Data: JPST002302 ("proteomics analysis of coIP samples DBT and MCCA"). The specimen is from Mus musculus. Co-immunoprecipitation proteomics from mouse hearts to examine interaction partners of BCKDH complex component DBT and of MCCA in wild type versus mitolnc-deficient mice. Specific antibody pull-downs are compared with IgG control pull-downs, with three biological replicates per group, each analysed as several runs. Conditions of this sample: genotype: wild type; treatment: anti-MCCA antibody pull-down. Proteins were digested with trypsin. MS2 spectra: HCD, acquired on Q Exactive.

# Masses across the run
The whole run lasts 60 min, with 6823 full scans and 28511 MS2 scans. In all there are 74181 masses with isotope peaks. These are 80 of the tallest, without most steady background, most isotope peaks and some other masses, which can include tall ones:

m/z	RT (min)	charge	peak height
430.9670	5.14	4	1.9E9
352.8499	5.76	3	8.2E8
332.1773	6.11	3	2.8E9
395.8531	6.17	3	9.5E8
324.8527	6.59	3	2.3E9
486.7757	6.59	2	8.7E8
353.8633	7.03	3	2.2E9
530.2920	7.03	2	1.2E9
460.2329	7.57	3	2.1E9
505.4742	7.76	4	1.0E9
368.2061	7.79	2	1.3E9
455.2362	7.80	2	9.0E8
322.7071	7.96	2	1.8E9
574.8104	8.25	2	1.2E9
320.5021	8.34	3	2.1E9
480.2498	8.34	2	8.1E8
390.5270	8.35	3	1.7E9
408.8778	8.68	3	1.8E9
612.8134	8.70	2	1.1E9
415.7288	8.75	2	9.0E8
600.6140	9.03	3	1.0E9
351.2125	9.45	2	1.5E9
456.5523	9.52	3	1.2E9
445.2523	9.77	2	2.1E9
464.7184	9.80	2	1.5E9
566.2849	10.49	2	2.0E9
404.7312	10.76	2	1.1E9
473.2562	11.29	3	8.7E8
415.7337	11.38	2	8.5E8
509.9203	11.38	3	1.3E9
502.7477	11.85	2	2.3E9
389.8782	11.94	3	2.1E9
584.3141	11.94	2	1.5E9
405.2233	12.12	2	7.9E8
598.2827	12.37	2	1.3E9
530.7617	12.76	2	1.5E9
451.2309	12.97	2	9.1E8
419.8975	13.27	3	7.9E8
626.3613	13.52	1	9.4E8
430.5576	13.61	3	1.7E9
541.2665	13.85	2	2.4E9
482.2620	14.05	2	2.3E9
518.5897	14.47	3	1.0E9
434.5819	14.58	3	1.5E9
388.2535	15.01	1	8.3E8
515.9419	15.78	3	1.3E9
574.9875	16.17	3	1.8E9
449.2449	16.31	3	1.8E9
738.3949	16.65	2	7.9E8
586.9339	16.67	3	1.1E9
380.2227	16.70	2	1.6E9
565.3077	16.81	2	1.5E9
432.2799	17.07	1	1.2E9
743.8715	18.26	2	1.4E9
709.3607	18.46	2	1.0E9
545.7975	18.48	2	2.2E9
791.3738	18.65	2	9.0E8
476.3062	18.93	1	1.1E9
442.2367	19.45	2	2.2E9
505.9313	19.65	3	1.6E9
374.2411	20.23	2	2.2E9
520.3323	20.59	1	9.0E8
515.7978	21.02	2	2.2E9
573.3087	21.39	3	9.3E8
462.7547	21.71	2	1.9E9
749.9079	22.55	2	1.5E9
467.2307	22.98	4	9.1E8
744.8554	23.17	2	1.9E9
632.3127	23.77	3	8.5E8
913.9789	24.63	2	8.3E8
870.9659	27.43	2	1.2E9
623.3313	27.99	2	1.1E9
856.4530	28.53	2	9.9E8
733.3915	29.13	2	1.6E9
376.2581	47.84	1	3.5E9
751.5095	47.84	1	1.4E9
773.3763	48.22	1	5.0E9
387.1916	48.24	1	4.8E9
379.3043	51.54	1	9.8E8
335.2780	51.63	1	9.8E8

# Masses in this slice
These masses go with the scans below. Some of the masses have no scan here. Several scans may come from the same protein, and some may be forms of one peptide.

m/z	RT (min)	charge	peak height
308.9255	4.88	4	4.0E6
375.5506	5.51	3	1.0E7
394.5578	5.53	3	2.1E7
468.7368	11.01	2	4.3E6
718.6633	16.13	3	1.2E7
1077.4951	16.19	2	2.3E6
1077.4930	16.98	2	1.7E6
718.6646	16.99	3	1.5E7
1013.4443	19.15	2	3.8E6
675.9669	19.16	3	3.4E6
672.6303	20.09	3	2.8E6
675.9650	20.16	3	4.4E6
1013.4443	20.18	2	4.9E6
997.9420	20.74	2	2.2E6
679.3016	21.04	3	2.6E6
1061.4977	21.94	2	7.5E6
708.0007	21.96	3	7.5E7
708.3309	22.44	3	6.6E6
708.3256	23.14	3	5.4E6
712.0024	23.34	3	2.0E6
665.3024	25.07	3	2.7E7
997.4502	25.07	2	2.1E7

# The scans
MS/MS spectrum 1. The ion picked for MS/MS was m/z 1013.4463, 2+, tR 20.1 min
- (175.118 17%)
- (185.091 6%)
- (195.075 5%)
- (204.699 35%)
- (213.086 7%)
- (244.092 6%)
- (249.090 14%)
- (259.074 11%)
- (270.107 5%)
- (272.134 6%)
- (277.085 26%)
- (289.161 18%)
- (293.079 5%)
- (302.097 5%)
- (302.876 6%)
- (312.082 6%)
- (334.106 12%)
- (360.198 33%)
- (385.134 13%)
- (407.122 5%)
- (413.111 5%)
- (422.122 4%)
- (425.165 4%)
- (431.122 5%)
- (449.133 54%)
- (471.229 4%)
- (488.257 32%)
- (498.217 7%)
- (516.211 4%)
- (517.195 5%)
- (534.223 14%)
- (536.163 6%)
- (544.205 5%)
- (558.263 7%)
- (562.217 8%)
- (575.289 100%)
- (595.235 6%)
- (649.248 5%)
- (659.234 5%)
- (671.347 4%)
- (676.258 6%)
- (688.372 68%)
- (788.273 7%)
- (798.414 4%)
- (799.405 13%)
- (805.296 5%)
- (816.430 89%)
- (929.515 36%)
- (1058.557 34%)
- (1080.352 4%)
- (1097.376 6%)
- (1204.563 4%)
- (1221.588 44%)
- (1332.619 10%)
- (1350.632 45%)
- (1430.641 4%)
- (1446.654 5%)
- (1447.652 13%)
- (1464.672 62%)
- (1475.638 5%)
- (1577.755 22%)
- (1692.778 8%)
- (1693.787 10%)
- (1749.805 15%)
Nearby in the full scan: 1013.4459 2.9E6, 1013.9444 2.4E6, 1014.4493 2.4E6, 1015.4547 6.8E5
Assigned peaks:
175.118  y1 +R
289.161  y2 +N
360.198  y3 +A
488.257  y4 +Q
575.289  y5 +S
688.372  y6 +L
816.430  y7 +Q
929.515  y8 +I
1058.557  y9 +E
1221.588  y10 +M[Dioxidation]
1350.632  y11 +E
1464.672  y12 +N
1577.755  y13 +L
1692.778  y14 +D
1749.805  y15 +G
277.085  b2 +M[Oxidation]E
334.106  b3 +G
449.133  b4 +D
562.217  b5 +L
676.258  b6 +N
805.296  b7 +E
1097.376  b9 +M[Dioxidation]E
272.134  y2-NH3
471.229  y4-NH3
558.263  y5-NH3
671.347  y6-NH3
798.414  y7-H2O
799.405  y7-NH3
1204.563  y10-NH3
1332.619  y11-H2O
1446.654  y12-H2O
1447.652  y12-NH3
213.086  b2-CH4SO
259.074  b2-H2O
270.107  b3-CH4SO
385.134  b4-CH4SO
431.122  b4-H2O
498.217  b5-CH4SO
544.205  b5-H2O
659.234  b6-NH3
788.273  b7-NH3
1080.352  b9-NH3
249.090  a2
534.223  a5
244.092  int. NE
293.079  int. EM[Dioxidation]
302.097  int. EGD
407.122  int. NEM[Dioxidation]
422.122  int. EM[Dioxidation]E
536.163  int. NEM[Dioxidation]E
1693.787  y14 isotope
Match: M[Oxidation]EGDLNEM[Dioxidation]EIQLSQANR (confidence 90%)
Source protein: Myosin-6 (Myh6, Q02566)

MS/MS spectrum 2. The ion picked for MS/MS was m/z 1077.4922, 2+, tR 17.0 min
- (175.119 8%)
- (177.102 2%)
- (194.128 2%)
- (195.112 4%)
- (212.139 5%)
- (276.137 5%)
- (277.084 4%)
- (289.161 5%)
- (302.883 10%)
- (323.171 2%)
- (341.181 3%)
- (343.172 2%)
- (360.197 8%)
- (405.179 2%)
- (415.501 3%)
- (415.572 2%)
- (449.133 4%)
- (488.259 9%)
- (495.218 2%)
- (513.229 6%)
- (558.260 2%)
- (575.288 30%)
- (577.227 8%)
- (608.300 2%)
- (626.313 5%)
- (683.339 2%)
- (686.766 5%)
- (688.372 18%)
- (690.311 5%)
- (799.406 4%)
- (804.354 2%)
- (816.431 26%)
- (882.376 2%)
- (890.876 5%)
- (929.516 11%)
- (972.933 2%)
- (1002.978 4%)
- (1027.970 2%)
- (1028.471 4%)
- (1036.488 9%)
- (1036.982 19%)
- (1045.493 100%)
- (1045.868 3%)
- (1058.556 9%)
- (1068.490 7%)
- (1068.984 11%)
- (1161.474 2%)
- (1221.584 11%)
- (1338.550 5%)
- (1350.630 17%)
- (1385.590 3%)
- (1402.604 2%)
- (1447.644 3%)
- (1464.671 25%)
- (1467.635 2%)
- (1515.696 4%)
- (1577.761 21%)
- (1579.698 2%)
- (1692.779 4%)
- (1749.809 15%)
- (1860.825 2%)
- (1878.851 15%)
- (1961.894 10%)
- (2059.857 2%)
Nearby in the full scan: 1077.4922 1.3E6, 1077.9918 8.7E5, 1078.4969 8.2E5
Relative to scan 1, this peptide measures about 128.09 Da heavier. Shared peaks include scan 1's y8, y9, y10, y11, y12, y13, y14 and y15. Moved by the same mass: scan 1's b2 to 405.179 (b3 here), b4 to 577.227 (b5 here), b5 to 690.311 (b6 here), b6 to 804.354 (b7 here).
Assigned peaks:
175.119  y1 +R
289.161  y2 +N
360.197  y3 +A
488.259  y4 +Q
575.288  y5 +S
688.372  y6 +L
816.431  y7 +Q
929.516  y8 +I
1058.556  y9 +E
1221.584  y10 +M[Dioxidation]
1350.630  y11 +E
1464.671  y12 +N
1577.761  y13 +L
1692.779  y14 +D
1749.809  y15 +G
1878.851  y16 +E
276.137  b2 +KM[Oxidation]
405.179  b3 +E
577.227  b5 +GD
690.311  b6 +L
804.354  b7 +N
1338.550  b11
1579.698  b13 +QL
343.172  y3-NH3
558.260  y5-NH3
799.406  y7-NH3
1447.644  y12-NH3
1860.825  y16-H2O
1961.894  y17-CH4SO
212.139  b2-CH4SO
341.181  b3-CH4SO
513.229  b5-CH4SO
626.313  b6-CH4SO
1161.474  b10-CH4SO
1402.604  b12-CH4SO
1515.696  b13-CH4SO
1045.493  precursor-CH4SO^2+
1068.490  precursor-H2O^2+
1068.984  precursor-NH3^2+
277.084  int. M[Oxidation]E
449.133  int. M[Oxidation]EGD
Match: KM[Oxidation]EGDLNEM[Dioxidation]EIQLSQANR (confidence 90%)
Source protein: Myosin-6 (Myh6, Q02566)

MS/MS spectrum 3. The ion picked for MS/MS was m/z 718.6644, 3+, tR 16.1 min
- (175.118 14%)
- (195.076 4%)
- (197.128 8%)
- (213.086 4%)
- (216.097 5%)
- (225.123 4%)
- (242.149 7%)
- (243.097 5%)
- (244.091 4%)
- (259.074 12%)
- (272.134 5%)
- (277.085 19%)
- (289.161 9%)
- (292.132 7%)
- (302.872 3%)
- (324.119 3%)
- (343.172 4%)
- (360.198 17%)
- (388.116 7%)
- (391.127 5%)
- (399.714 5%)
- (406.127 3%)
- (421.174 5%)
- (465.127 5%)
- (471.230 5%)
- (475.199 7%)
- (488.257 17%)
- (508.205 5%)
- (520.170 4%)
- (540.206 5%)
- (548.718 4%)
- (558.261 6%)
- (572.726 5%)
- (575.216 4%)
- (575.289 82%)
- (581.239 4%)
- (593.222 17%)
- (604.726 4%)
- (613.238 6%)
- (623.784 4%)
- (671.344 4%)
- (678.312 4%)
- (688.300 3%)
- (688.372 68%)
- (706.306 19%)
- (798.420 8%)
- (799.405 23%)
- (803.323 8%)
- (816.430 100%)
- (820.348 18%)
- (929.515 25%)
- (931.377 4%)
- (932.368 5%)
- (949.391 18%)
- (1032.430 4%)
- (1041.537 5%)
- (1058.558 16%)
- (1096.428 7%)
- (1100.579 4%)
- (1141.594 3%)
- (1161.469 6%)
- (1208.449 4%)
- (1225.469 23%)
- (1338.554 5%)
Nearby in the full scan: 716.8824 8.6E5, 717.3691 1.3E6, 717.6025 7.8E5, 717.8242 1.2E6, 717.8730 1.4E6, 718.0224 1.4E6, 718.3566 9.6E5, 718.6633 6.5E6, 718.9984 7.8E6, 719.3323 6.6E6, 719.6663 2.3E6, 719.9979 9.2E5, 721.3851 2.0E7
The same neutral mass as scan 2, in a different charge state. A modification may sit on another residue here, which would move the fragments between the two sites. Shared peaks include that scan's y2, y3, y4, y5, y6, y7, y8 and y9.
Assigned peaks:
175.118  y1 +R
289.161  y2 +N
360.198  y3 +A
488.257  y4 +Q
575.289  y5 +S
688.372  y6 +L
816.430  y7 +Q
929.515  y8 +I
1058.558  y9 +E
292.132  b2 +KM[Dioxidation]
421.174  b3 +E
593.222  b5 +GD
706.306  b6 +L
820.348  b7 +N
949.391  b8 +E
475.199  b8^2+
1096.428  b9 +M[Oxidation]
548.718  b9^2+
1225.469  b10 +E
613.238  b10^2+
1338.554  b11 +I
272.134  y2-NH3
343.172  y3-NH3
471.230  y4-NH3
558.261  y5-NH3
671.344  y6-NH3
798.420  y7-H2O
799.405  y7-NH3
399.714  y7-H2O^2+
1041.537  y9-NH3
1141.594  y10-CH4SO
575.216  b5-H2O
688.300  b6-H2O
803.323  b7-NH3
931.377  b8-H2O
932.368  b8-NH3
1032.430  b9-CH4SO
540.206  b9-NH3^2+
1161.469  b10-CH4SO
1208.449  b10-NH3
604.726  b10-NH3^2+
678.312  a6
216.097  int. SQ
242.149  int. IQ
244.091  int. NE
259.074  int. EM[Oxidation]-H2O
277.085  int. EM[Oxidation]
388.116  int. EM[Oxidation]E-H2O
391.127  int. NEM[Oxidation]
406.127  int. EM[Oxidation]E
465.127  int. M[Dioxidation]EGD
520.170  int. NEM[Oxidation]E
Match: KM[Dioxidation]EGDLNEM[Oxidation]EIQLSQANR (confidence 90%)
Source protein: Myosin-6 (Myh6, Q02566)

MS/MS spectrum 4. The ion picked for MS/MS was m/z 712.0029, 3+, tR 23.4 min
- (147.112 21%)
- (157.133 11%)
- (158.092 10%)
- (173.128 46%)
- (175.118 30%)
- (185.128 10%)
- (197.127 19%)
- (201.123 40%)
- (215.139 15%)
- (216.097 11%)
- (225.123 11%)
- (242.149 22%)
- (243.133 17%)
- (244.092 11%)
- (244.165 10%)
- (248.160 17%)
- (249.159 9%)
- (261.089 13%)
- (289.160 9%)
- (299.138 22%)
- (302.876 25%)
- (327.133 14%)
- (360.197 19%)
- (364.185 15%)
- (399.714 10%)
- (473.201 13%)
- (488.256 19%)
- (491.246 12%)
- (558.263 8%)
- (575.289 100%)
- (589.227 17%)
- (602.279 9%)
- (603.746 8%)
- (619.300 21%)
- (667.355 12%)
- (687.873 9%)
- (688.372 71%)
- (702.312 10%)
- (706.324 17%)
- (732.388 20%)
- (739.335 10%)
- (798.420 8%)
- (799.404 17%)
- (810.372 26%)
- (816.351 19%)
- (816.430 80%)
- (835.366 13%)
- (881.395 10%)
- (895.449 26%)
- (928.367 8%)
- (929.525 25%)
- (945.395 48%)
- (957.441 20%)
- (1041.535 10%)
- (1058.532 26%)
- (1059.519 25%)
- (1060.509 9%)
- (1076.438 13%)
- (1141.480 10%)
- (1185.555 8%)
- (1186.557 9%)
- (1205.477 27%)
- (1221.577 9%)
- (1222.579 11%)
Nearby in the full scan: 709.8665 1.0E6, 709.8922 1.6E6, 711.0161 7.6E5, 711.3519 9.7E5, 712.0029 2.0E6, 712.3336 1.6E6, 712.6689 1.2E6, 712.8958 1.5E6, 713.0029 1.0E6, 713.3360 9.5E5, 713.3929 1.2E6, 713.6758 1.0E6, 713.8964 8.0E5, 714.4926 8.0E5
Assigned peaks:
175.118  y1 +R
289.160  y2 +N
360.197  y3 +A
488.256  y4 +Q
575.289  y5 +S
688.372  y6 +L
816.430  y7 +Q
589.227  b5
702.312  b6 +L
816.351  b7 +N
945.395  b8 +E
473.201  b8^2+
1076.438  b9 +M
1205.477  b10 +E
158.092  y1-NH3
558.263  y5-NH3
798.420  y7-H2O
799.404  y7-NH3
399.714  y7-H2O^2+
1041.535  y9-NH3
928.367  b8-NH3
706.324  precursor-NH3^3+
173.128  int. LS-CO
201.123  int. LS
215.139  int. EI-CO
216.097  int. SQ
225.123  int. EI-H2O
242.149  int. IQ
243.133  int. EI
244.092  int. NE
261.089  int. ME
Match: [Formyl]-KMEGDLNEMEIQLSQANR (confidence 50%) / K[Formyl]MEGDLNEMEIQLSQANR (confidence 10%) / none of these (confidence 40%)
Source protein: Myosin-6 (Myh6, Q02566), if the peptide is right

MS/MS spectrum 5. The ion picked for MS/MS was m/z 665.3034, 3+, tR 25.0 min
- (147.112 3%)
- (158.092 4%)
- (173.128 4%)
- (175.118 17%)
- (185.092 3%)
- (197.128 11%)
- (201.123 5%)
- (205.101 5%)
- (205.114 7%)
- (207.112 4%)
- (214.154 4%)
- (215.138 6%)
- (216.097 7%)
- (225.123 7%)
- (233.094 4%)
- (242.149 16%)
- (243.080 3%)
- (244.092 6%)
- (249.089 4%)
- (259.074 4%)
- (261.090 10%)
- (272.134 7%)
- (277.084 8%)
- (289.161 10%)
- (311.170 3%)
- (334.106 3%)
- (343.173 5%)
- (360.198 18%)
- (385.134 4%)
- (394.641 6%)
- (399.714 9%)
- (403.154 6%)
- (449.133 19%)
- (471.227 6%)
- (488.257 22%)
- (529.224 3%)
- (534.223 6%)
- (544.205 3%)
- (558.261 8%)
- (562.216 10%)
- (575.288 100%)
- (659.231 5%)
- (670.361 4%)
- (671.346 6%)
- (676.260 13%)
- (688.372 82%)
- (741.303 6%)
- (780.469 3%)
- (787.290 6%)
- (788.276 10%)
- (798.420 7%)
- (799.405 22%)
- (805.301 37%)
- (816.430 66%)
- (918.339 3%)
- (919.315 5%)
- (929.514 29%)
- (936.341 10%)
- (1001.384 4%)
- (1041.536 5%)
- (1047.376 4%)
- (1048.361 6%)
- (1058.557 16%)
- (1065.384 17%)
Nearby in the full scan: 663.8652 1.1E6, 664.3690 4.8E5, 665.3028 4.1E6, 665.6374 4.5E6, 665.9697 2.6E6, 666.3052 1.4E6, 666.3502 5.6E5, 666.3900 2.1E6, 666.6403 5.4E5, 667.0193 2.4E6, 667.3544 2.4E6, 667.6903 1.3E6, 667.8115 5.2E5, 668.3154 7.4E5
Against scan 1, the neutral mass is about 31.99 Da lighter. Recurring here: that scan's y2, y3, y4, y5, y6, y7, y8 and y9. Shifted by that mass: scan 1's b9 to 1065.384.
Assigned peaks:
175.118  y1 +R
289.161  y2 +N
360.198  y3 +A
488.257  y4 +Q
575.288  y5 +S
688.372  y6 +L
816.430  y7 +Q
929.514  y8 +I
1058.557  y9 +E
277.084  b2 +M[Oxidation]E
334.106  b3 +G
449.133  b4 +D
562.216  b5 +L
676.260  b6 +N
805.301  b7 +E
936.341  b8 +M
1065.384  b9 +E
158.092  y1-NH3
272.134  y2-NH3
343.173  y3-NH3
471.227  y4-NH3
558.261  y5-NH3
670.361  y6-H2O
671.346  y6-NH3
798.420  y7-H2O
799.405  y7-NH3
399.714  y7-H2O^2+
1041.536  y9-NH3
259.074  b2-H2O
385.134  b4-CH4SO
544.205  b5-H2O
659.231  b6-NH3
741.303  b7-CH4SO
787.290  b7-H2O
788.276  b7-NH3
918.339  b8-H2O
919.315  b8-NH3
1001.384  b9-CH4SO
1047.376  b9-H2O
1048.361  b9-NH3
249.089  a2
534.223  a5
173.128  int. LS-CO
201.123  int. LS
214.154  int. IQ-CO
216.097  int. SQ
233.094  int. EM-CO
242.149  int. IQ
243.080  int. EM-H2O
244.092  int. NE
261.090  int. EM
Match: M[Oxidation]EGDLNEMEIQLSQANR (confidence 99%)
Source protein: Myosin-6 (Myh6, Q02566)

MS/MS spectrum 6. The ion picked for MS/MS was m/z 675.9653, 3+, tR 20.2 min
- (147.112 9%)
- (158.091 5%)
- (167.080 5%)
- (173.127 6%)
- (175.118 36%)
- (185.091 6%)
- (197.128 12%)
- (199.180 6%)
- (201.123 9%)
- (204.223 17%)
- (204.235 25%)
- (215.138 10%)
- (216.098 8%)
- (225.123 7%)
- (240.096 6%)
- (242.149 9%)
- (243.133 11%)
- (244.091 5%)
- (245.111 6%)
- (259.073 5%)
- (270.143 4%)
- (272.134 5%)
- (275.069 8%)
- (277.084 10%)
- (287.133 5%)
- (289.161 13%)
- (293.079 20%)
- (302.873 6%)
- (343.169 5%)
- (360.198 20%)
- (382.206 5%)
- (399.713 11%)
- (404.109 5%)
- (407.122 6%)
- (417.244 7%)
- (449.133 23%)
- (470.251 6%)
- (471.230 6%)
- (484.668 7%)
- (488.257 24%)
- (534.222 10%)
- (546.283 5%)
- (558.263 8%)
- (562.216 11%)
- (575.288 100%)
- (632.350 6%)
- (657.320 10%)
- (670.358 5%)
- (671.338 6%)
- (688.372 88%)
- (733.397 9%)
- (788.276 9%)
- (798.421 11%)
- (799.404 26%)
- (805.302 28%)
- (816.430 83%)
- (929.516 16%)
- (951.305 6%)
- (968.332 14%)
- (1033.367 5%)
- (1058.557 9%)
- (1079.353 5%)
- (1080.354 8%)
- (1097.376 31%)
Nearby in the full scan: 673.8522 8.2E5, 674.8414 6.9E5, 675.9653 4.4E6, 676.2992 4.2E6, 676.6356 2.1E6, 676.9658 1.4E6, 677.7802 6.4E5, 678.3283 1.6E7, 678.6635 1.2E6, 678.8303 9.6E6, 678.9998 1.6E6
Same neutral mass as scan 1, in a different charge state and at about the same time. Shared peaks include that scan's y2, y3, y4, y5, y6, y7, y8 and y9.
Assigned peaks:
175.118  y1 +R
289.161  y2 +N
360.198  y3 +A
488.257  y4 +Q
575.288  y5 +S
688.372  y6 +L
816.430  y7 +Q
929.516  y8 +I
1058.557  y9 +E
277.084  b2 +M[Oxidation]E
449.133  b4 +GD
562.216  b5 +L
805.302  b7 +NE
968.332  b8 +M[Dioxidation]
1097.376  b9 +E
158.091  y1-NH3
272.134  y2-NH3
343.169  y3-NH3
471.230  y4-NH3
558.263  y5-NH3
670.358  y6-H2O
798.421  y7-H2O
799.404  y7-NH3
399.713  y7-H2O^2+
259.073  b2-H2O
788.276  b7-NH3
951.305  b8-NH3
1079.353  b9-H2O
1080.354  b9-NH3
534.222  a5
173.127  int. LS-CO
201.123  int. LS
215.138  int. EI-CO
216.098  int. SQ
225.123  int. EI-H2O
242.149  int. IQ
243.133  int. EI
244.091  int. NE
275.069  int. EM[Dioxidation]-H2O
287.133  int. SQA
293.079  int. EM[Dioxidation]
407.122  int. NEM[Dioxidation]
Match: M[Oxidation]EGDLNEM[Dioxidation]EIQLSQANR (confidence 90%)
Source protein: Myosin-6 (Myh6, Q02566)

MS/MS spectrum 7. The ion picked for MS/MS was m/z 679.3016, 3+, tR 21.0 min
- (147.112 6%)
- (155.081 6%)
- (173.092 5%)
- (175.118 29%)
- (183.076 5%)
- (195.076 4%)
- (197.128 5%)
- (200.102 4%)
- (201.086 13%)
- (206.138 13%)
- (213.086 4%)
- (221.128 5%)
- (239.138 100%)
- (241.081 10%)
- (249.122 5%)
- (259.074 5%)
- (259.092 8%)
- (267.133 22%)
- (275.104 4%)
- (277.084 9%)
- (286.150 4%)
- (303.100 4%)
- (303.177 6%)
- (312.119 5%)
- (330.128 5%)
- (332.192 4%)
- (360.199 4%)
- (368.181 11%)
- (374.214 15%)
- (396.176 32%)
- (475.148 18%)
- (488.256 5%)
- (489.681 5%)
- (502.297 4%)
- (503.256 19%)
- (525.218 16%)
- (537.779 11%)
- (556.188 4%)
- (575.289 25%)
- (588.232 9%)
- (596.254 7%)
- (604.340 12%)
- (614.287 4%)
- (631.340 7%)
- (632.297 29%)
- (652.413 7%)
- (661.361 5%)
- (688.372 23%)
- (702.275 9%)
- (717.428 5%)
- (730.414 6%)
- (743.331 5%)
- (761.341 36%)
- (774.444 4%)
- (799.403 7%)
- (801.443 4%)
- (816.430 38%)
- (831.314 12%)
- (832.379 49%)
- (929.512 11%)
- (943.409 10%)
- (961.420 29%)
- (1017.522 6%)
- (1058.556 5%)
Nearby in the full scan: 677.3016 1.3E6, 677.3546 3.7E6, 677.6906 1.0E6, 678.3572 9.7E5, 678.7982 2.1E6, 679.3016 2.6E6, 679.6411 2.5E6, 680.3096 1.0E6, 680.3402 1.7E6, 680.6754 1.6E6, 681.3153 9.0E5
Compared with scan 5, the neutral mass is about 41.99 Da heavier. Recurring here: that scan's y1, y3, y4, y5, y6, y7, y8 and y9.
Assigned peaks:
175.118  y1 +R
360.199  y3 +AN
488.256  y4 +Q
575.289  y5 +S
688.372  y6 +L
816.430  y7 +Q
929.512  y8 +I
1058.556  y9 +E
303.100  b2 +[Acetyl]-ME
475.148  b4 +GD
588.232  b5 +L
702.275  b6 +N
831.314  b7 +E
799.403  y7-NH3
275.104  a2
Match: [Acetyl]-MEGDLNEM[Oxidation]EIQLSQANR (confidence 85%) / none of these (confidence 15%)
Source protein: Myosin-6 (Myh6, Q02566)

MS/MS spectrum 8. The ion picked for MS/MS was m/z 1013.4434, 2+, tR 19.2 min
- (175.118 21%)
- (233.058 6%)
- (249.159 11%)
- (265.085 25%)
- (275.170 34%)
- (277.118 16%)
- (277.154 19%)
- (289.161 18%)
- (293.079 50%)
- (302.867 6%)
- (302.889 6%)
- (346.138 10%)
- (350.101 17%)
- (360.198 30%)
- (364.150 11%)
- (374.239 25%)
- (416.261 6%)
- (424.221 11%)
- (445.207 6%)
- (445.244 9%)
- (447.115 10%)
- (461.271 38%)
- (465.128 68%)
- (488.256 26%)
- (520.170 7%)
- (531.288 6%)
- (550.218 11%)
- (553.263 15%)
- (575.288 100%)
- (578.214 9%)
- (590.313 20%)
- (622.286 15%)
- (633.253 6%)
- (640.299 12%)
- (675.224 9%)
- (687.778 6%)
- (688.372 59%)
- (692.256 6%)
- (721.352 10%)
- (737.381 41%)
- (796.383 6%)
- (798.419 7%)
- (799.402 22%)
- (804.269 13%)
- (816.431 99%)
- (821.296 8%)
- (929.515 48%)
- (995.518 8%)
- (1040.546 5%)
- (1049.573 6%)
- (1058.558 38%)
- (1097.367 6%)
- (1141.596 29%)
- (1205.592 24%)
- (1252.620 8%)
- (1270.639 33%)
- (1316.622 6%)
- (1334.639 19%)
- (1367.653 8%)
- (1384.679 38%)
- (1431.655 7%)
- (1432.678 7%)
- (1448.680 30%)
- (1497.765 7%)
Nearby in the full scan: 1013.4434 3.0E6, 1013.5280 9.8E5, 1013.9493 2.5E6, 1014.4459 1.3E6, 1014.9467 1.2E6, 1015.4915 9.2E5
Same neutral mass as scan 6, in a different charge state. A modification may sit on another residue here, which would move the fragments between the two sites. Recurring here: scan 6's y2, y3, y4, y5, y6, y7, y8 and y9.
Assigned peaks:
175.118  y1 +R
289.161  y2 +N
360.198  y3 +A
488.256  y4 +Q
575.288  y5 +S
688.372  y6 +L
816.431  y7 +Q
929.515  y8 +I
1058.558  y9 +E
1205.592  y10 +M[Oxidation]
1334.639  y11 +E
1448.680  y12 +N
293.079  b2 +M[Dioxidation]E
350.101  b3 +G
465.128  b4 +D
578.214  b5 +L
692.256  b6 +N
821.296  b7 +E
1097.367  b9 +M[Oxidation]E
798.419  y7-H2O
799.402  y7-NH3
1040.546  y9-H2O
1141.596  y10-CH4SO
1270.639  y11-CH4SO
1316.622  y11-H2O
1384.679  y12-CH4SO
1431.655  y12-NH3
1497.765  y13-CH4SO
447.115  b4-H2O
675.224  b6-NH3
804.269  b7-NH3
265.085  a2
550.218  a5
520.170  int. NEM[Oxidation]E
Match: M[Dioxidation]EGDLNEM[Oxidation]EIQLSQANR (confidence 85%) / none of these (confidence 15%)
Source protein: Myosin-6 (Myh6, Q02566)

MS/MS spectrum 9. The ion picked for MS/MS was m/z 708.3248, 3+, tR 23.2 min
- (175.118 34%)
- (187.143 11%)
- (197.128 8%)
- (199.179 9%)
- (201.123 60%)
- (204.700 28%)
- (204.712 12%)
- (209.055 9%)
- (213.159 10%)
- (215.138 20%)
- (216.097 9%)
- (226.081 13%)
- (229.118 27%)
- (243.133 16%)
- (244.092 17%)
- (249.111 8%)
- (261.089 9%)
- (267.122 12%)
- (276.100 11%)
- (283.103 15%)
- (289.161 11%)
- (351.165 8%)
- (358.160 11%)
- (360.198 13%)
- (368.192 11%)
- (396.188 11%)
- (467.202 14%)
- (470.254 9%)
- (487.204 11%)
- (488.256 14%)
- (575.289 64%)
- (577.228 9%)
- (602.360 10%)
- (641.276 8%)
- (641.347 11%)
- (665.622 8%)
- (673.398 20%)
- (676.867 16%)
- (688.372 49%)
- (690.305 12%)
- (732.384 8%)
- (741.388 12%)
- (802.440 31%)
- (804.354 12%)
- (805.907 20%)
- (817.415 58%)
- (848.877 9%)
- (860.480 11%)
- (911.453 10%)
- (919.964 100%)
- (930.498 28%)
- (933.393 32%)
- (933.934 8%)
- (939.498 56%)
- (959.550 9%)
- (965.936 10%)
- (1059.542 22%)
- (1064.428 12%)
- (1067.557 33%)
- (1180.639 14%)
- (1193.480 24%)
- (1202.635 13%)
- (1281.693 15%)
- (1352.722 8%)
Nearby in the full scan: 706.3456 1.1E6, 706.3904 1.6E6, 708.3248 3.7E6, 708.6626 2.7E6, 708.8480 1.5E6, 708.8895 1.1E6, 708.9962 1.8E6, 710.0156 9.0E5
Relative to scan 2, this peptide measures about 31.02 Da lighter. The peaks in common include that scan's b6, b7, y1, y2, y3, y4, y5 and y6.
Assigned peaks:
175.118  y1 +R
289.161  y2 +N
360.198  y3 +A
488.256  y4 +Q
575.289  y5 +S
688.372  y6 +L
817.415  y7 +Q[Deamidated]
930.498  y8 +I
1059.542  y9 +E
577.228  b5
690.305  b6 +L
804.354  b7 +N
933.393  b8 +E
467.202  b8^2+
1064.428  b9 +M
1193.480  b10 +E
Match: KM[Oxidation]EGDLNEMEIQ[Deamidated]LSQANR (confidence 99%)
Source protein: Myosin-6 (Myh6, Q02566)

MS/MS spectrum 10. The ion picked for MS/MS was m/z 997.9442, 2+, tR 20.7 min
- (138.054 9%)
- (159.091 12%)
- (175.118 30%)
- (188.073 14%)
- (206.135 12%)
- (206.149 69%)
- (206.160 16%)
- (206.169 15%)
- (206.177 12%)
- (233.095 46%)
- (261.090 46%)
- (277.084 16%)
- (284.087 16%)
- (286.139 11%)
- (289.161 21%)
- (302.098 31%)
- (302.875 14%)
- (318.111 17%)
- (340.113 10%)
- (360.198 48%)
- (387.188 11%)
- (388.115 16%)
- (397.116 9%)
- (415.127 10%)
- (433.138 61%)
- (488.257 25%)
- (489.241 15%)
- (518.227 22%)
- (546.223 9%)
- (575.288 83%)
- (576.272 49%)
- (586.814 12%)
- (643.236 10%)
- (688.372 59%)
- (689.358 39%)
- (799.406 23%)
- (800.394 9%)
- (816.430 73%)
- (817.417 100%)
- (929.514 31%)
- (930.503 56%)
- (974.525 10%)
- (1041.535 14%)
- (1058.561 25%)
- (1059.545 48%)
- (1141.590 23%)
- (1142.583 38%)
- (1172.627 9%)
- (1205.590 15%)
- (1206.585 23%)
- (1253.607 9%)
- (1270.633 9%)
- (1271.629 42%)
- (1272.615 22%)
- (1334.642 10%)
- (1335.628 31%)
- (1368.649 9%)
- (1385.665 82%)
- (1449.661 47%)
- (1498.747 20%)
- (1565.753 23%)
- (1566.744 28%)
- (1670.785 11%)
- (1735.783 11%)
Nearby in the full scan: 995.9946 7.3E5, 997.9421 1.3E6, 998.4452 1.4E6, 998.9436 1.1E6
Assigned peaks:
175.118  y1 +R
289.161  y2 +N
360.198  y3 +A
489.241  y4 +Q[Deamidated]
576.272  y5 +S
689.358  y6 +L
817.417  y7 +Q
930.503  y8 +I
1059.545  y9 +E
1206.585  y10 +M[Oxidation]
1335.628  y11 +E
1449.661  y12 +N
261.090  b2 +ME
318.111  b3 +G
433.138  b4 +D
546.223  b5 +L
799.406  y7-H2O
800.394  y7-NH3
1041.535  y9-H2O
1142.583  y10-CH4SO
1271.629  y11-CH4SO
1385.665  y12-CH4SO
1498.747  y13-CH4SO
1670.785  y15-CH4SO
415.127  b4-H2O
643.236  b6-NH3
233.095  a2
518.227  a5
277.084  int. EM[Oxidation]
284.087  int. EGD-H2O
286.139  int. GDL
302.098  int. EGD
Match: MEGDLNEM[Oxidation]EIQLSQ[Deamidated]ANR (confidence 45%) / MEGDLNEM[Oxidation]EIQ[Deamidated]LSQANR (confidence 25%) / MEGDLN[Deamidated]EM[Oxidation]EIQLSQANR (confidence 20%)
Source protein: Myosin-6 (Myh6, Q02566)

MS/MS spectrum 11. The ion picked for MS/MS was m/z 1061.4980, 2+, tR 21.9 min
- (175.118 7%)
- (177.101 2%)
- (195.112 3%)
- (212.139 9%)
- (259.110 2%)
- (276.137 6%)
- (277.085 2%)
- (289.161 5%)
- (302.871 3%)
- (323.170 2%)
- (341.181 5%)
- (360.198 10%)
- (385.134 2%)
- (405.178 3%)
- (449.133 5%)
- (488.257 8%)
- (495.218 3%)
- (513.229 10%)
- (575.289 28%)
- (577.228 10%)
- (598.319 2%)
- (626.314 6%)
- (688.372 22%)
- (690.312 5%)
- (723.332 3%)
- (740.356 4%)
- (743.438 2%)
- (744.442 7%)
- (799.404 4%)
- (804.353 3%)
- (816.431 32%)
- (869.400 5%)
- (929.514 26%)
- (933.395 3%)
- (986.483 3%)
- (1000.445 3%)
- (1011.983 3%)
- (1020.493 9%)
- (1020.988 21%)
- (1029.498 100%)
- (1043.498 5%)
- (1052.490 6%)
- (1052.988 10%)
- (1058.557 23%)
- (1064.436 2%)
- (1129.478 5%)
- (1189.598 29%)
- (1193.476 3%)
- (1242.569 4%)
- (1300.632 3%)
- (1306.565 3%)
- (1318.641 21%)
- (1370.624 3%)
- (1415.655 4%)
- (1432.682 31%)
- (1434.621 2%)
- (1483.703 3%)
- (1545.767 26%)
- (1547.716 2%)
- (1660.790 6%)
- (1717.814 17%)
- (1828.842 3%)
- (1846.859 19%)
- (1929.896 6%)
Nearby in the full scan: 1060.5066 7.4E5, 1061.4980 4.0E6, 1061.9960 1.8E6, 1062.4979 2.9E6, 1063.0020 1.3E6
Compared with scan 9, the neutral mass is about 0.97 Da lighter. Recurring here: scan 9's b9, b10, y1, y2, y3, y4, y5 and y6. Shifted by that mass: that scan's y7 to 816.431, y8 to 929.514, y9 to 1058.557.
Assigned peaks:
175.118  y1 +R
289.161  y2 +N
360.198  y3 +A
488.257  y4 +Q
575.289  y5 +S
688.372  y6 +L
816.431  y7 +Q
929.514  y8 +I
1058.557  y9 +E
1189.598  y10 +M
1318.641  y11 +E
1432.682  y12 +N
1545.767  y13 +L
1660.790  y14 +D
1717.814  y15 +G
1846.859  y16 +E
276.137  b2 +KM[Oxidation]
405.178  b3 +E
577.228  b5 +GD
690.312  b6 +L
804.353  b7 +N
933.395  b8 +E
1064.436  b9 +M
1193.476  b10 +E
1306.565  b11 +I
1434.621  b12 +Q
1547.716  b13 +L
799.404  y7-NH3
1300.632  y11-H2O
1415.655  y12-NH3
1828.842  y16-H2O
1929.896  y17-CH4SO
212.139  b2-CH4SO
259.110  b2-NH3
341.181  b3-CH4SO
513.229  b5-CH4SO
626.314  b6-CH4SO
740.356  b7-CH4SO
869.400  b8-CH4SO
1000.445  b9-CH4SO
1129.478  b10-CH4SO
1242.569  b11-CH4SO
1370.624  b12-CH4SO
1483.703  b13-CH4SO
1029.498  precursor-CH4SO^2+
1052.490  precursor-H2O^2+
1052.988  precursor-NH3^2+
277.085  int. M[Oxidation]E
449.133  int. M[Oxidation]EGD
Match: KM[Oxidation]EGDLNEMEIQLSQANR (confidence 99%)
Source protein: Myosin-6 (Myh6, Q02566)

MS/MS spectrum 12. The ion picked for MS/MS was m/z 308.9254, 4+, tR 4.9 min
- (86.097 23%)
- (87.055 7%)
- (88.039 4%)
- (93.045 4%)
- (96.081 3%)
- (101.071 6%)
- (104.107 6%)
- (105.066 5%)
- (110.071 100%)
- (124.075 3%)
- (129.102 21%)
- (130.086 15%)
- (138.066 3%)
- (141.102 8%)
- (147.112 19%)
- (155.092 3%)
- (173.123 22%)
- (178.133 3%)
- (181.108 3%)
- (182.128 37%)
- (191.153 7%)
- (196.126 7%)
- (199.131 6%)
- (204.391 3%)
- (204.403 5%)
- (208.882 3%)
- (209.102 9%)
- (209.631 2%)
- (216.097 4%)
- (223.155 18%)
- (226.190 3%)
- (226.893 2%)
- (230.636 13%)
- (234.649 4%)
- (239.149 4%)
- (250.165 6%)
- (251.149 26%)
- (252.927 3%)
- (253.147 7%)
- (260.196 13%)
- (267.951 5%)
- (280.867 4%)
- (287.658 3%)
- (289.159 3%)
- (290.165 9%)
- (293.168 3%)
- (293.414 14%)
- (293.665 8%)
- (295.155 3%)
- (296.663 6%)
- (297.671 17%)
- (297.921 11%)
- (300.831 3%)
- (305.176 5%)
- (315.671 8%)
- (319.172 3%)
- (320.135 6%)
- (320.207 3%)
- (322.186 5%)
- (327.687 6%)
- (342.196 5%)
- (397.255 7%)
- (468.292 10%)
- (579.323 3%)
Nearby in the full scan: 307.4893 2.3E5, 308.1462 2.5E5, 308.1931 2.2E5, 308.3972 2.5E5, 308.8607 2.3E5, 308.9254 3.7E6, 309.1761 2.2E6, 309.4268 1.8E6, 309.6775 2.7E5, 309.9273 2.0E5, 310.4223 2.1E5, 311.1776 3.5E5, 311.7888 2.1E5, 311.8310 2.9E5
Assigned peaks:
147.112  y1 +K
260.196  y2 +L
397.255  y3 +H
199.131  y3^2+
468.292  y4 +A
234.649  y4^2+
342.196  y6^2+ +SQ
251.149  b2 +HL
319.172  b5^2+ +K[Carbamidomethyl]NS
129.102  y1-H2O
130.086  y1-NH3
579.323  y5-NH3
290.165  y5-NH3^2+
209.631  b3-H2O^2+
223.155  a2
181.108  int. AH-CO
209.102  int. AH
216.097  int. SQ
322.186  int. AHL
86.097  L/I immonium
87.055  N immonium
101.071  Q immonium
110.071  H immonium
Match: HLK[Carbamidomethyl]NSQAHLK (confidence 70%) / none of these (confidence 30%)
Source protein: Myosin-6 (Myh6, Q02566), if the peptide is right

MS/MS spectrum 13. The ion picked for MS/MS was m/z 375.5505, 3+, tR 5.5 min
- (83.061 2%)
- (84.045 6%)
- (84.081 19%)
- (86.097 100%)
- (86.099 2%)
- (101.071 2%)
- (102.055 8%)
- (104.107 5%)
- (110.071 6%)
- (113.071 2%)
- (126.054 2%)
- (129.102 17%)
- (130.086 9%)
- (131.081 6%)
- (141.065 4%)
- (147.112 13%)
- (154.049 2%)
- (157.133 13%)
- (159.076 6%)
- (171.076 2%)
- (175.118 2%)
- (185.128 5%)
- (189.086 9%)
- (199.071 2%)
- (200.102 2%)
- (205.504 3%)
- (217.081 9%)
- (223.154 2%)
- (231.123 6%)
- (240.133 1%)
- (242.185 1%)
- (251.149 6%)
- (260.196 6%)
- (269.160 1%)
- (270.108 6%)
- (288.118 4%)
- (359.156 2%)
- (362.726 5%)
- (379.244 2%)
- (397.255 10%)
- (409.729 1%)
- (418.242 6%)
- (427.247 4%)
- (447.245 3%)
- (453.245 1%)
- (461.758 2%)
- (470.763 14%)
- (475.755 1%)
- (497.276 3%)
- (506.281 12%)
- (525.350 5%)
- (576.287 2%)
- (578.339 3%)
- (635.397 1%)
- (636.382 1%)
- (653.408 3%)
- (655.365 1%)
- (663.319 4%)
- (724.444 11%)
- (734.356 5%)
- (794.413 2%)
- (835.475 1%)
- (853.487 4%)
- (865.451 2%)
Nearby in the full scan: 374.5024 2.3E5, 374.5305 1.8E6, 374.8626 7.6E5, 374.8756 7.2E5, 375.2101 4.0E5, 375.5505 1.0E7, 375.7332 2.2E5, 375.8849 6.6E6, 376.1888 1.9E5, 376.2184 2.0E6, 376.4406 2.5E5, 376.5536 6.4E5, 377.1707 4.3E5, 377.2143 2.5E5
Assigned peaks:
147.112  y1 +K
260.196  y2 +L
397.255  y3 +H
525.350  y4 +K
653.408  y5 +Q
724.444  y6 +A
362.726  y6^2+
853.487  y7 +E
427.247  y7^2+
470.763  y8^2+ +S
506.281  y9^2+ +A
185.128  b2 +IA
865.451  b8
129.102  y1-H2O
130.086  y1-NH3
242.185  y2-H2O
379.244  y3-H2O
636.382  y5-NH3
835.475  y7-H2O
418.242  y7-H2O^2+
461.758  y8-H2O^2+
497.276  y9-H2O^2+
157.133  a2
131.081  int. AS-CO
141.065  int. AS-H2O
159.076  int. AS
189.086  int. SE-CO
199.071  int. SE-H2O
200.102  int. AQ
217.081  int. SE
223.154  int. HL-CO
251.149  int. HL
270.108  int. ASE-H2O
288.118  int. ASE
359.156  int. ASEA
84.045  E-H2O immonium
84.081  K-NH3 immonium
86.097  L/I immonium
101.071  Q immonium
102.055  E immonium
110.071  H immonium
Match: IASEAQKHLK (confidence 99%)
Source protein: Myosin-6 (Myh6, Q02566)

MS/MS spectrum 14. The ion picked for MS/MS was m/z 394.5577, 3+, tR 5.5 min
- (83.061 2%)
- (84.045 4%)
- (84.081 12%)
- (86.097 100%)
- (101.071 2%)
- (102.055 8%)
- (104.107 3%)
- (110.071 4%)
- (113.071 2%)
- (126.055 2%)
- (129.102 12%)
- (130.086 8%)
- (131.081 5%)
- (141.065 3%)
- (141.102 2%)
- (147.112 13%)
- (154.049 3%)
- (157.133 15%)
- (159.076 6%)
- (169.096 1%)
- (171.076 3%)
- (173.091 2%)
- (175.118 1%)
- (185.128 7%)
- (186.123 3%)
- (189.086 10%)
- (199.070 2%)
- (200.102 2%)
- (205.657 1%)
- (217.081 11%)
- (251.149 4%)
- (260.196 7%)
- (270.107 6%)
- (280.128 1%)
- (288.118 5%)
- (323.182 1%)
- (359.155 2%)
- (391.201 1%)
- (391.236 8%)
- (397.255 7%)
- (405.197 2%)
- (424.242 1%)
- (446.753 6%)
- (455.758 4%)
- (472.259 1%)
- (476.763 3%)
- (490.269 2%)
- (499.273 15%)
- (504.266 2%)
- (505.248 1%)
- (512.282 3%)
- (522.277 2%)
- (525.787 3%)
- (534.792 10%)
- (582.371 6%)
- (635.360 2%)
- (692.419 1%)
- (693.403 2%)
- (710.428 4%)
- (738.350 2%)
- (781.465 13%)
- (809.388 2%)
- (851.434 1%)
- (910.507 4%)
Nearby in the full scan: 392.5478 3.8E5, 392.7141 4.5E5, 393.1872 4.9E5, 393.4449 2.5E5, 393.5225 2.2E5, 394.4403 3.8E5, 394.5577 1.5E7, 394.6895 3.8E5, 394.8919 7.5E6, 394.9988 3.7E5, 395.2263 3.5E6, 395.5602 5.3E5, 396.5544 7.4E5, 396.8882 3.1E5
Compared with scan 13, this peptide measures about 57.02 Da heavier. Recurring here: that scan's b2, y1, y2 and y3. Shifted by that mass, divided by the ion's charge: scan 13's y4 to 582.371, y5 to 710.428, y6 to 781.465, y6^2+ to 391.236, y7 to 910.507.
Assigned peaks:
147.112  y1 +K
260.196  y2 +L
397.255  y3 +H
582.371  y4 +K[Carbamidomethyl]
710.428  y5 +Q
781.465  y6 +A
391.236  y6^2+
910.507  y7 +E
455.758  y7^2+
499.273  y8^2+ +S
534.792  y9^2+ +A
185.128  b2 +IA
129.102  y1-H2O
130.086  y1-NH3
693.403  y5-NH3
446.753  y7-H2O^2+
490.269  y8-H2O^2+
525.787  y9-H2O^2+
157.133  a2
131.081  int. AS-CO
141.065  int. AS-H2O
159.076  int. AS
189.086  int. SE-CO
199.070  int. SE-H2O
200.102  int. AQ
217.081  int. SE
251.149  int. HL
270.107  int. ASE-H2O
288.118  int. ASE
323.182  int. K[Carbamidomethyl]H
359.155  int. ASEA
522.277  int. AQK[Carbamidomethyl]H
84.045  E-H2O immonium
84.081  K-NH3 immonium
86.097  L/I immonium
101.071  Q immonium
102.055  E immonium
110.071  H immonium
Match: IASEAQK[Carbamidomethyl]HLK (confidence 75%) / none of these (confidence 25%)
Source protein: Myosin-6 (Myh6, Q02566), if the peptide is right

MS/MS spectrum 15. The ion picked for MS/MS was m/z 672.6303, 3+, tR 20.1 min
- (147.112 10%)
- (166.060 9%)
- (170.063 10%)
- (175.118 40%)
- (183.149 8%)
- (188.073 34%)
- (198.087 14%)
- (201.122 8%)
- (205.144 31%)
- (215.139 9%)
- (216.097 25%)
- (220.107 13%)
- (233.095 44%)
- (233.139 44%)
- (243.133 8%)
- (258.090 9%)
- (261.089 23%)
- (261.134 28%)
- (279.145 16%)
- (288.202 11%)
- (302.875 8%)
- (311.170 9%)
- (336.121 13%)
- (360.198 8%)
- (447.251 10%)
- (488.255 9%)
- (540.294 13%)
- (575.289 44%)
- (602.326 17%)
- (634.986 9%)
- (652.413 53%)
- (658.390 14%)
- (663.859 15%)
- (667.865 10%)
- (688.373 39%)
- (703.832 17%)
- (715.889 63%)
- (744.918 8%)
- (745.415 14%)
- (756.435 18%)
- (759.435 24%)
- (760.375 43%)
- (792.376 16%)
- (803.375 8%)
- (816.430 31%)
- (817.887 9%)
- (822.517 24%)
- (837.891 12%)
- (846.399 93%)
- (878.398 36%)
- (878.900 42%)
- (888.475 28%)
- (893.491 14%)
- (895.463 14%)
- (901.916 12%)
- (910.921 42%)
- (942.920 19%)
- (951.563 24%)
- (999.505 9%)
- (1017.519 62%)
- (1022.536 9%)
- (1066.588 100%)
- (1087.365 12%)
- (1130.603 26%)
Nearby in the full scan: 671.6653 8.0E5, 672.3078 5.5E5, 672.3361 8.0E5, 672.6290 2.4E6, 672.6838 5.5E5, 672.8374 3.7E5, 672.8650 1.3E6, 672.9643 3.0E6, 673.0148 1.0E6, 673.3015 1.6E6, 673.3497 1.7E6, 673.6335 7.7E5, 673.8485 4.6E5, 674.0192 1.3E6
Against scan 5, the neutral mass is about 21.98 Da heavier. Recurring here: that scan's y1, y3, y4, y5, y6 and y7. Shifted by that mass: scan 5's b9 to 1087.365.
Assigned peaks:
175.118  y1 +R
360.198  y3 +AN
488.255  y4 +Q
575.289  y5 +S
688.373  y6 +L
816.430  y7 +Q
792.376  y13^2+
878.398  y15^2+ +GD
942.920  y16^2+ +E
261.089  b2 +ME
1087.365  b9
279.145  y5-H2O^2+
760.375  y13-CH4SO^2+
846.399  y15-CH4SO^2+
910.921  y16-CH4SO^2+
233.095  a2
878.900  y15^2+ isotope
Match: MEGDLNEM[Oxidation]EIQLSQANR and a sodium ion in place of a proton (+21.982 Da), position not fixed by the fragments (confidence 90%)
Source protein: Myosin-6 (Myh6, Q02566)

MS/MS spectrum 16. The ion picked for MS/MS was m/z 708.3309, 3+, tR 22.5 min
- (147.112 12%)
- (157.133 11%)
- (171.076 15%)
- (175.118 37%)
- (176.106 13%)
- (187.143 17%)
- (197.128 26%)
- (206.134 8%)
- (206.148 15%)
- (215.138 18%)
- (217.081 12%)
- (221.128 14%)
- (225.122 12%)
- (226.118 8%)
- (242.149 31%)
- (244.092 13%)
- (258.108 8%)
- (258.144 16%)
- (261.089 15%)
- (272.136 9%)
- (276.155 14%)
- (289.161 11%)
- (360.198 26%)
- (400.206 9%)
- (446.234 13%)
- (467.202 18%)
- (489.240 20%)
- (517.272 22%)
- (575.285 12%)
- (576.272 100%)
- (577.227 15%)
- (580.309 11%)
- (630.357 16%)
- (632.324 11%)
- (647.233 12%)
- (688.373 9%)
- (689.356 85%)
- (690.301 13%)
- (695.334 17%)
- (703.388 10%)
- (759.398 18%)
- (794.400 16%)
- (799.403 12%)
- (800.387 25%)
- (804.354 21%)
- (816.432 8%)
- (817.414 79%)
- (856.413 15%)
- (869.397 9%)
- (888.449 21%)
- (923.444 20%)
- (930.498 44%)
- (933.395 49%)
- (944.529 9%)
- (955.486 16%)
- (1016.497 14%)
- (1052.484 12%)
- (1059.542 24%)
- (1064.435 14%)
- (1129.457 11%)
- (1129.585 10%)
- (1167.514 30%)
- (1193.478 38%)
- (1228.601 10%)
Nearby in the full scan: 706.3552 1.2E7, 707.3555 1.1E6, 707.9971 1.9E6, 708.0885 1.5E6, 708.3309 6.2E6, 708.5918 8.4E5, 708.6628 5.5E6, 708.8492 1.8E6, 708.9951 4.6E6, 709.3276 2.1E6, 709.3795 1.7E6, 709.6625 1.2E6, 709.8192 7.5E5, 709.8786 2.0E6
The same precursor as scan 9. A modification may sit on another residue here, which would move the fragments between the two sites. Recurring here: that scan's b9, b10, y1, y2, y3, y7, y8 and y9.
Assigned peaks:
175.118  y1 +R
289.161  y2 +N
360.198  y3 +A
489.240  y4 +Q[Deamidated]
576.272  y5 +S
689.356  y6 +L
817.414  y7 +Q
930.498  y8 +I
1059.542  y9 +E
577.227  b5
804.354  b7 +LN
933.395  b8 +E
467.202  b8^2+
1064.435  b9 +M
1193.478  b10 +E
272.136  y2-NH3
799.403  y7-H2O
800.387  y7-NH3
400.206  y7-H2O^2+
869.397  b8-CH4SO
217.081  int. SQ[Deamidated]
242.149  int. IQ
244.092  int. NE
261.089  int. EM
Match: KM[Oxidation]EGDLNEMEIQLSQ[Deamidated]ANR (confidence 99%)
Source protein: Myosin-6 (Myh6, Q02566)

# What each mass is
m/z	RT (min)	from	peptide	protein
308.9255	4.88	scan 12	HLK[Carbamidomethyl]NSQAHLK (uncertain)	Myh6, if the peptide is right
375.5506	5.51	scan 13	IASEAQKHLK	Myh6
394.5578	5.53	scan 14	IASEAQK[Carbamidomethyl]HLK (uncertain)	Myh6, if the peptide is right
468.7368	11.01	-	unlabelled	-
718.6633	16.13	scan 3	KM[Dioxidation]EGDLNEM[Oxidation]EIQLSQANR	Myh6
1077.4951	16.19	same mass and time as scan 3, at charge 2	KM[Dioxidation]EGDLNEM[Oxidation]EIQLSQANR	Myh6
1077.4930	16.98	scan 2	KM[Oxidation]EGDLNEM[Dioxidation]EIQLSQANR	Myh6
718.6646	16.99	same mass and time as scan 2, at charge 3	KM[Oxidation]EGDLNEM[Dioxidation]EIQLSQANR	Myh6
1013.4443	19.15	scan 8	M[Dioxidation]EGDLNEM[Oxidation]EIQLSQANR	Myh6
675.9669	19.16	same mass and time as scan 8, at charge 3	M[Dioxidation]EGDLNEM[Oxidation]EIQLSQANR	Myh6
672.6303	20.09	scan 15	MEGDLNEM[Oxidation]EIQLSQANR + a sodium ion in place of a proton (+21.982 Da) (site open)	Myh6
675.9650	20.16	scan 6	M[Oxidation]EGDLNEM[Dioxidation]EIQLSQANR	Myh6
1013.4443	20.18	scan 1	M[Oxidation]EGDLNEM[Dioxidation]EIQLSQANR	Myh6
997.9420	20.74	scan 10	MEGDLNEM[Oxidation]EIQLSQ[Deamidated]ANR (site uncertain)	Myh6
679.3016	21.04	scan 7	[Acetyl]-MEGDLNEM[Oxidation]EIQLSQANR	Myh6
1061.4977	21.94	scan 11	KM[Oxidation]EGDLNEMEIQLSQANR	Myh6
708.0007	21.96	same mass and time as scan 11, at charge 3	KM[Oxidation]EGDLNEMEIQLSQANR	Myh6
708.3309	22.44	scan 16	KM[Oxidation]EGDLNEMEIQLSQ[Deamidated]ANR	Myh6
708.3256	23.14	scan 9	KM[Oxidation]EGDLNEMEIQ[Deamidated]LSQANR	Myh6
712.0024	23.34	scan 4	[Formyl]-KMEGDLNEMEIQLSQANR (only a guess)	Myh6, if the peptide is right
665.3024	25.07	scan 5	M[Oxidation]EGDLNEMEIQLSQANR	Myh6
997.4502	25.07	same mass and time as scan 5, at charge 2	M[Oxidation]EGDLNEMEIQLSQANR	Myh6

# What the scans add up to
- Scans 1, 2, 3, 5, 6, 7, 8, 9, 10, 11, 13, 15 and 16: 3 peptides of Myosin-6 (Myh6, Q02566). These scans cover residues 1619-1646 of its 1938 residues. Scans 4, 12 and 14 may belong here too.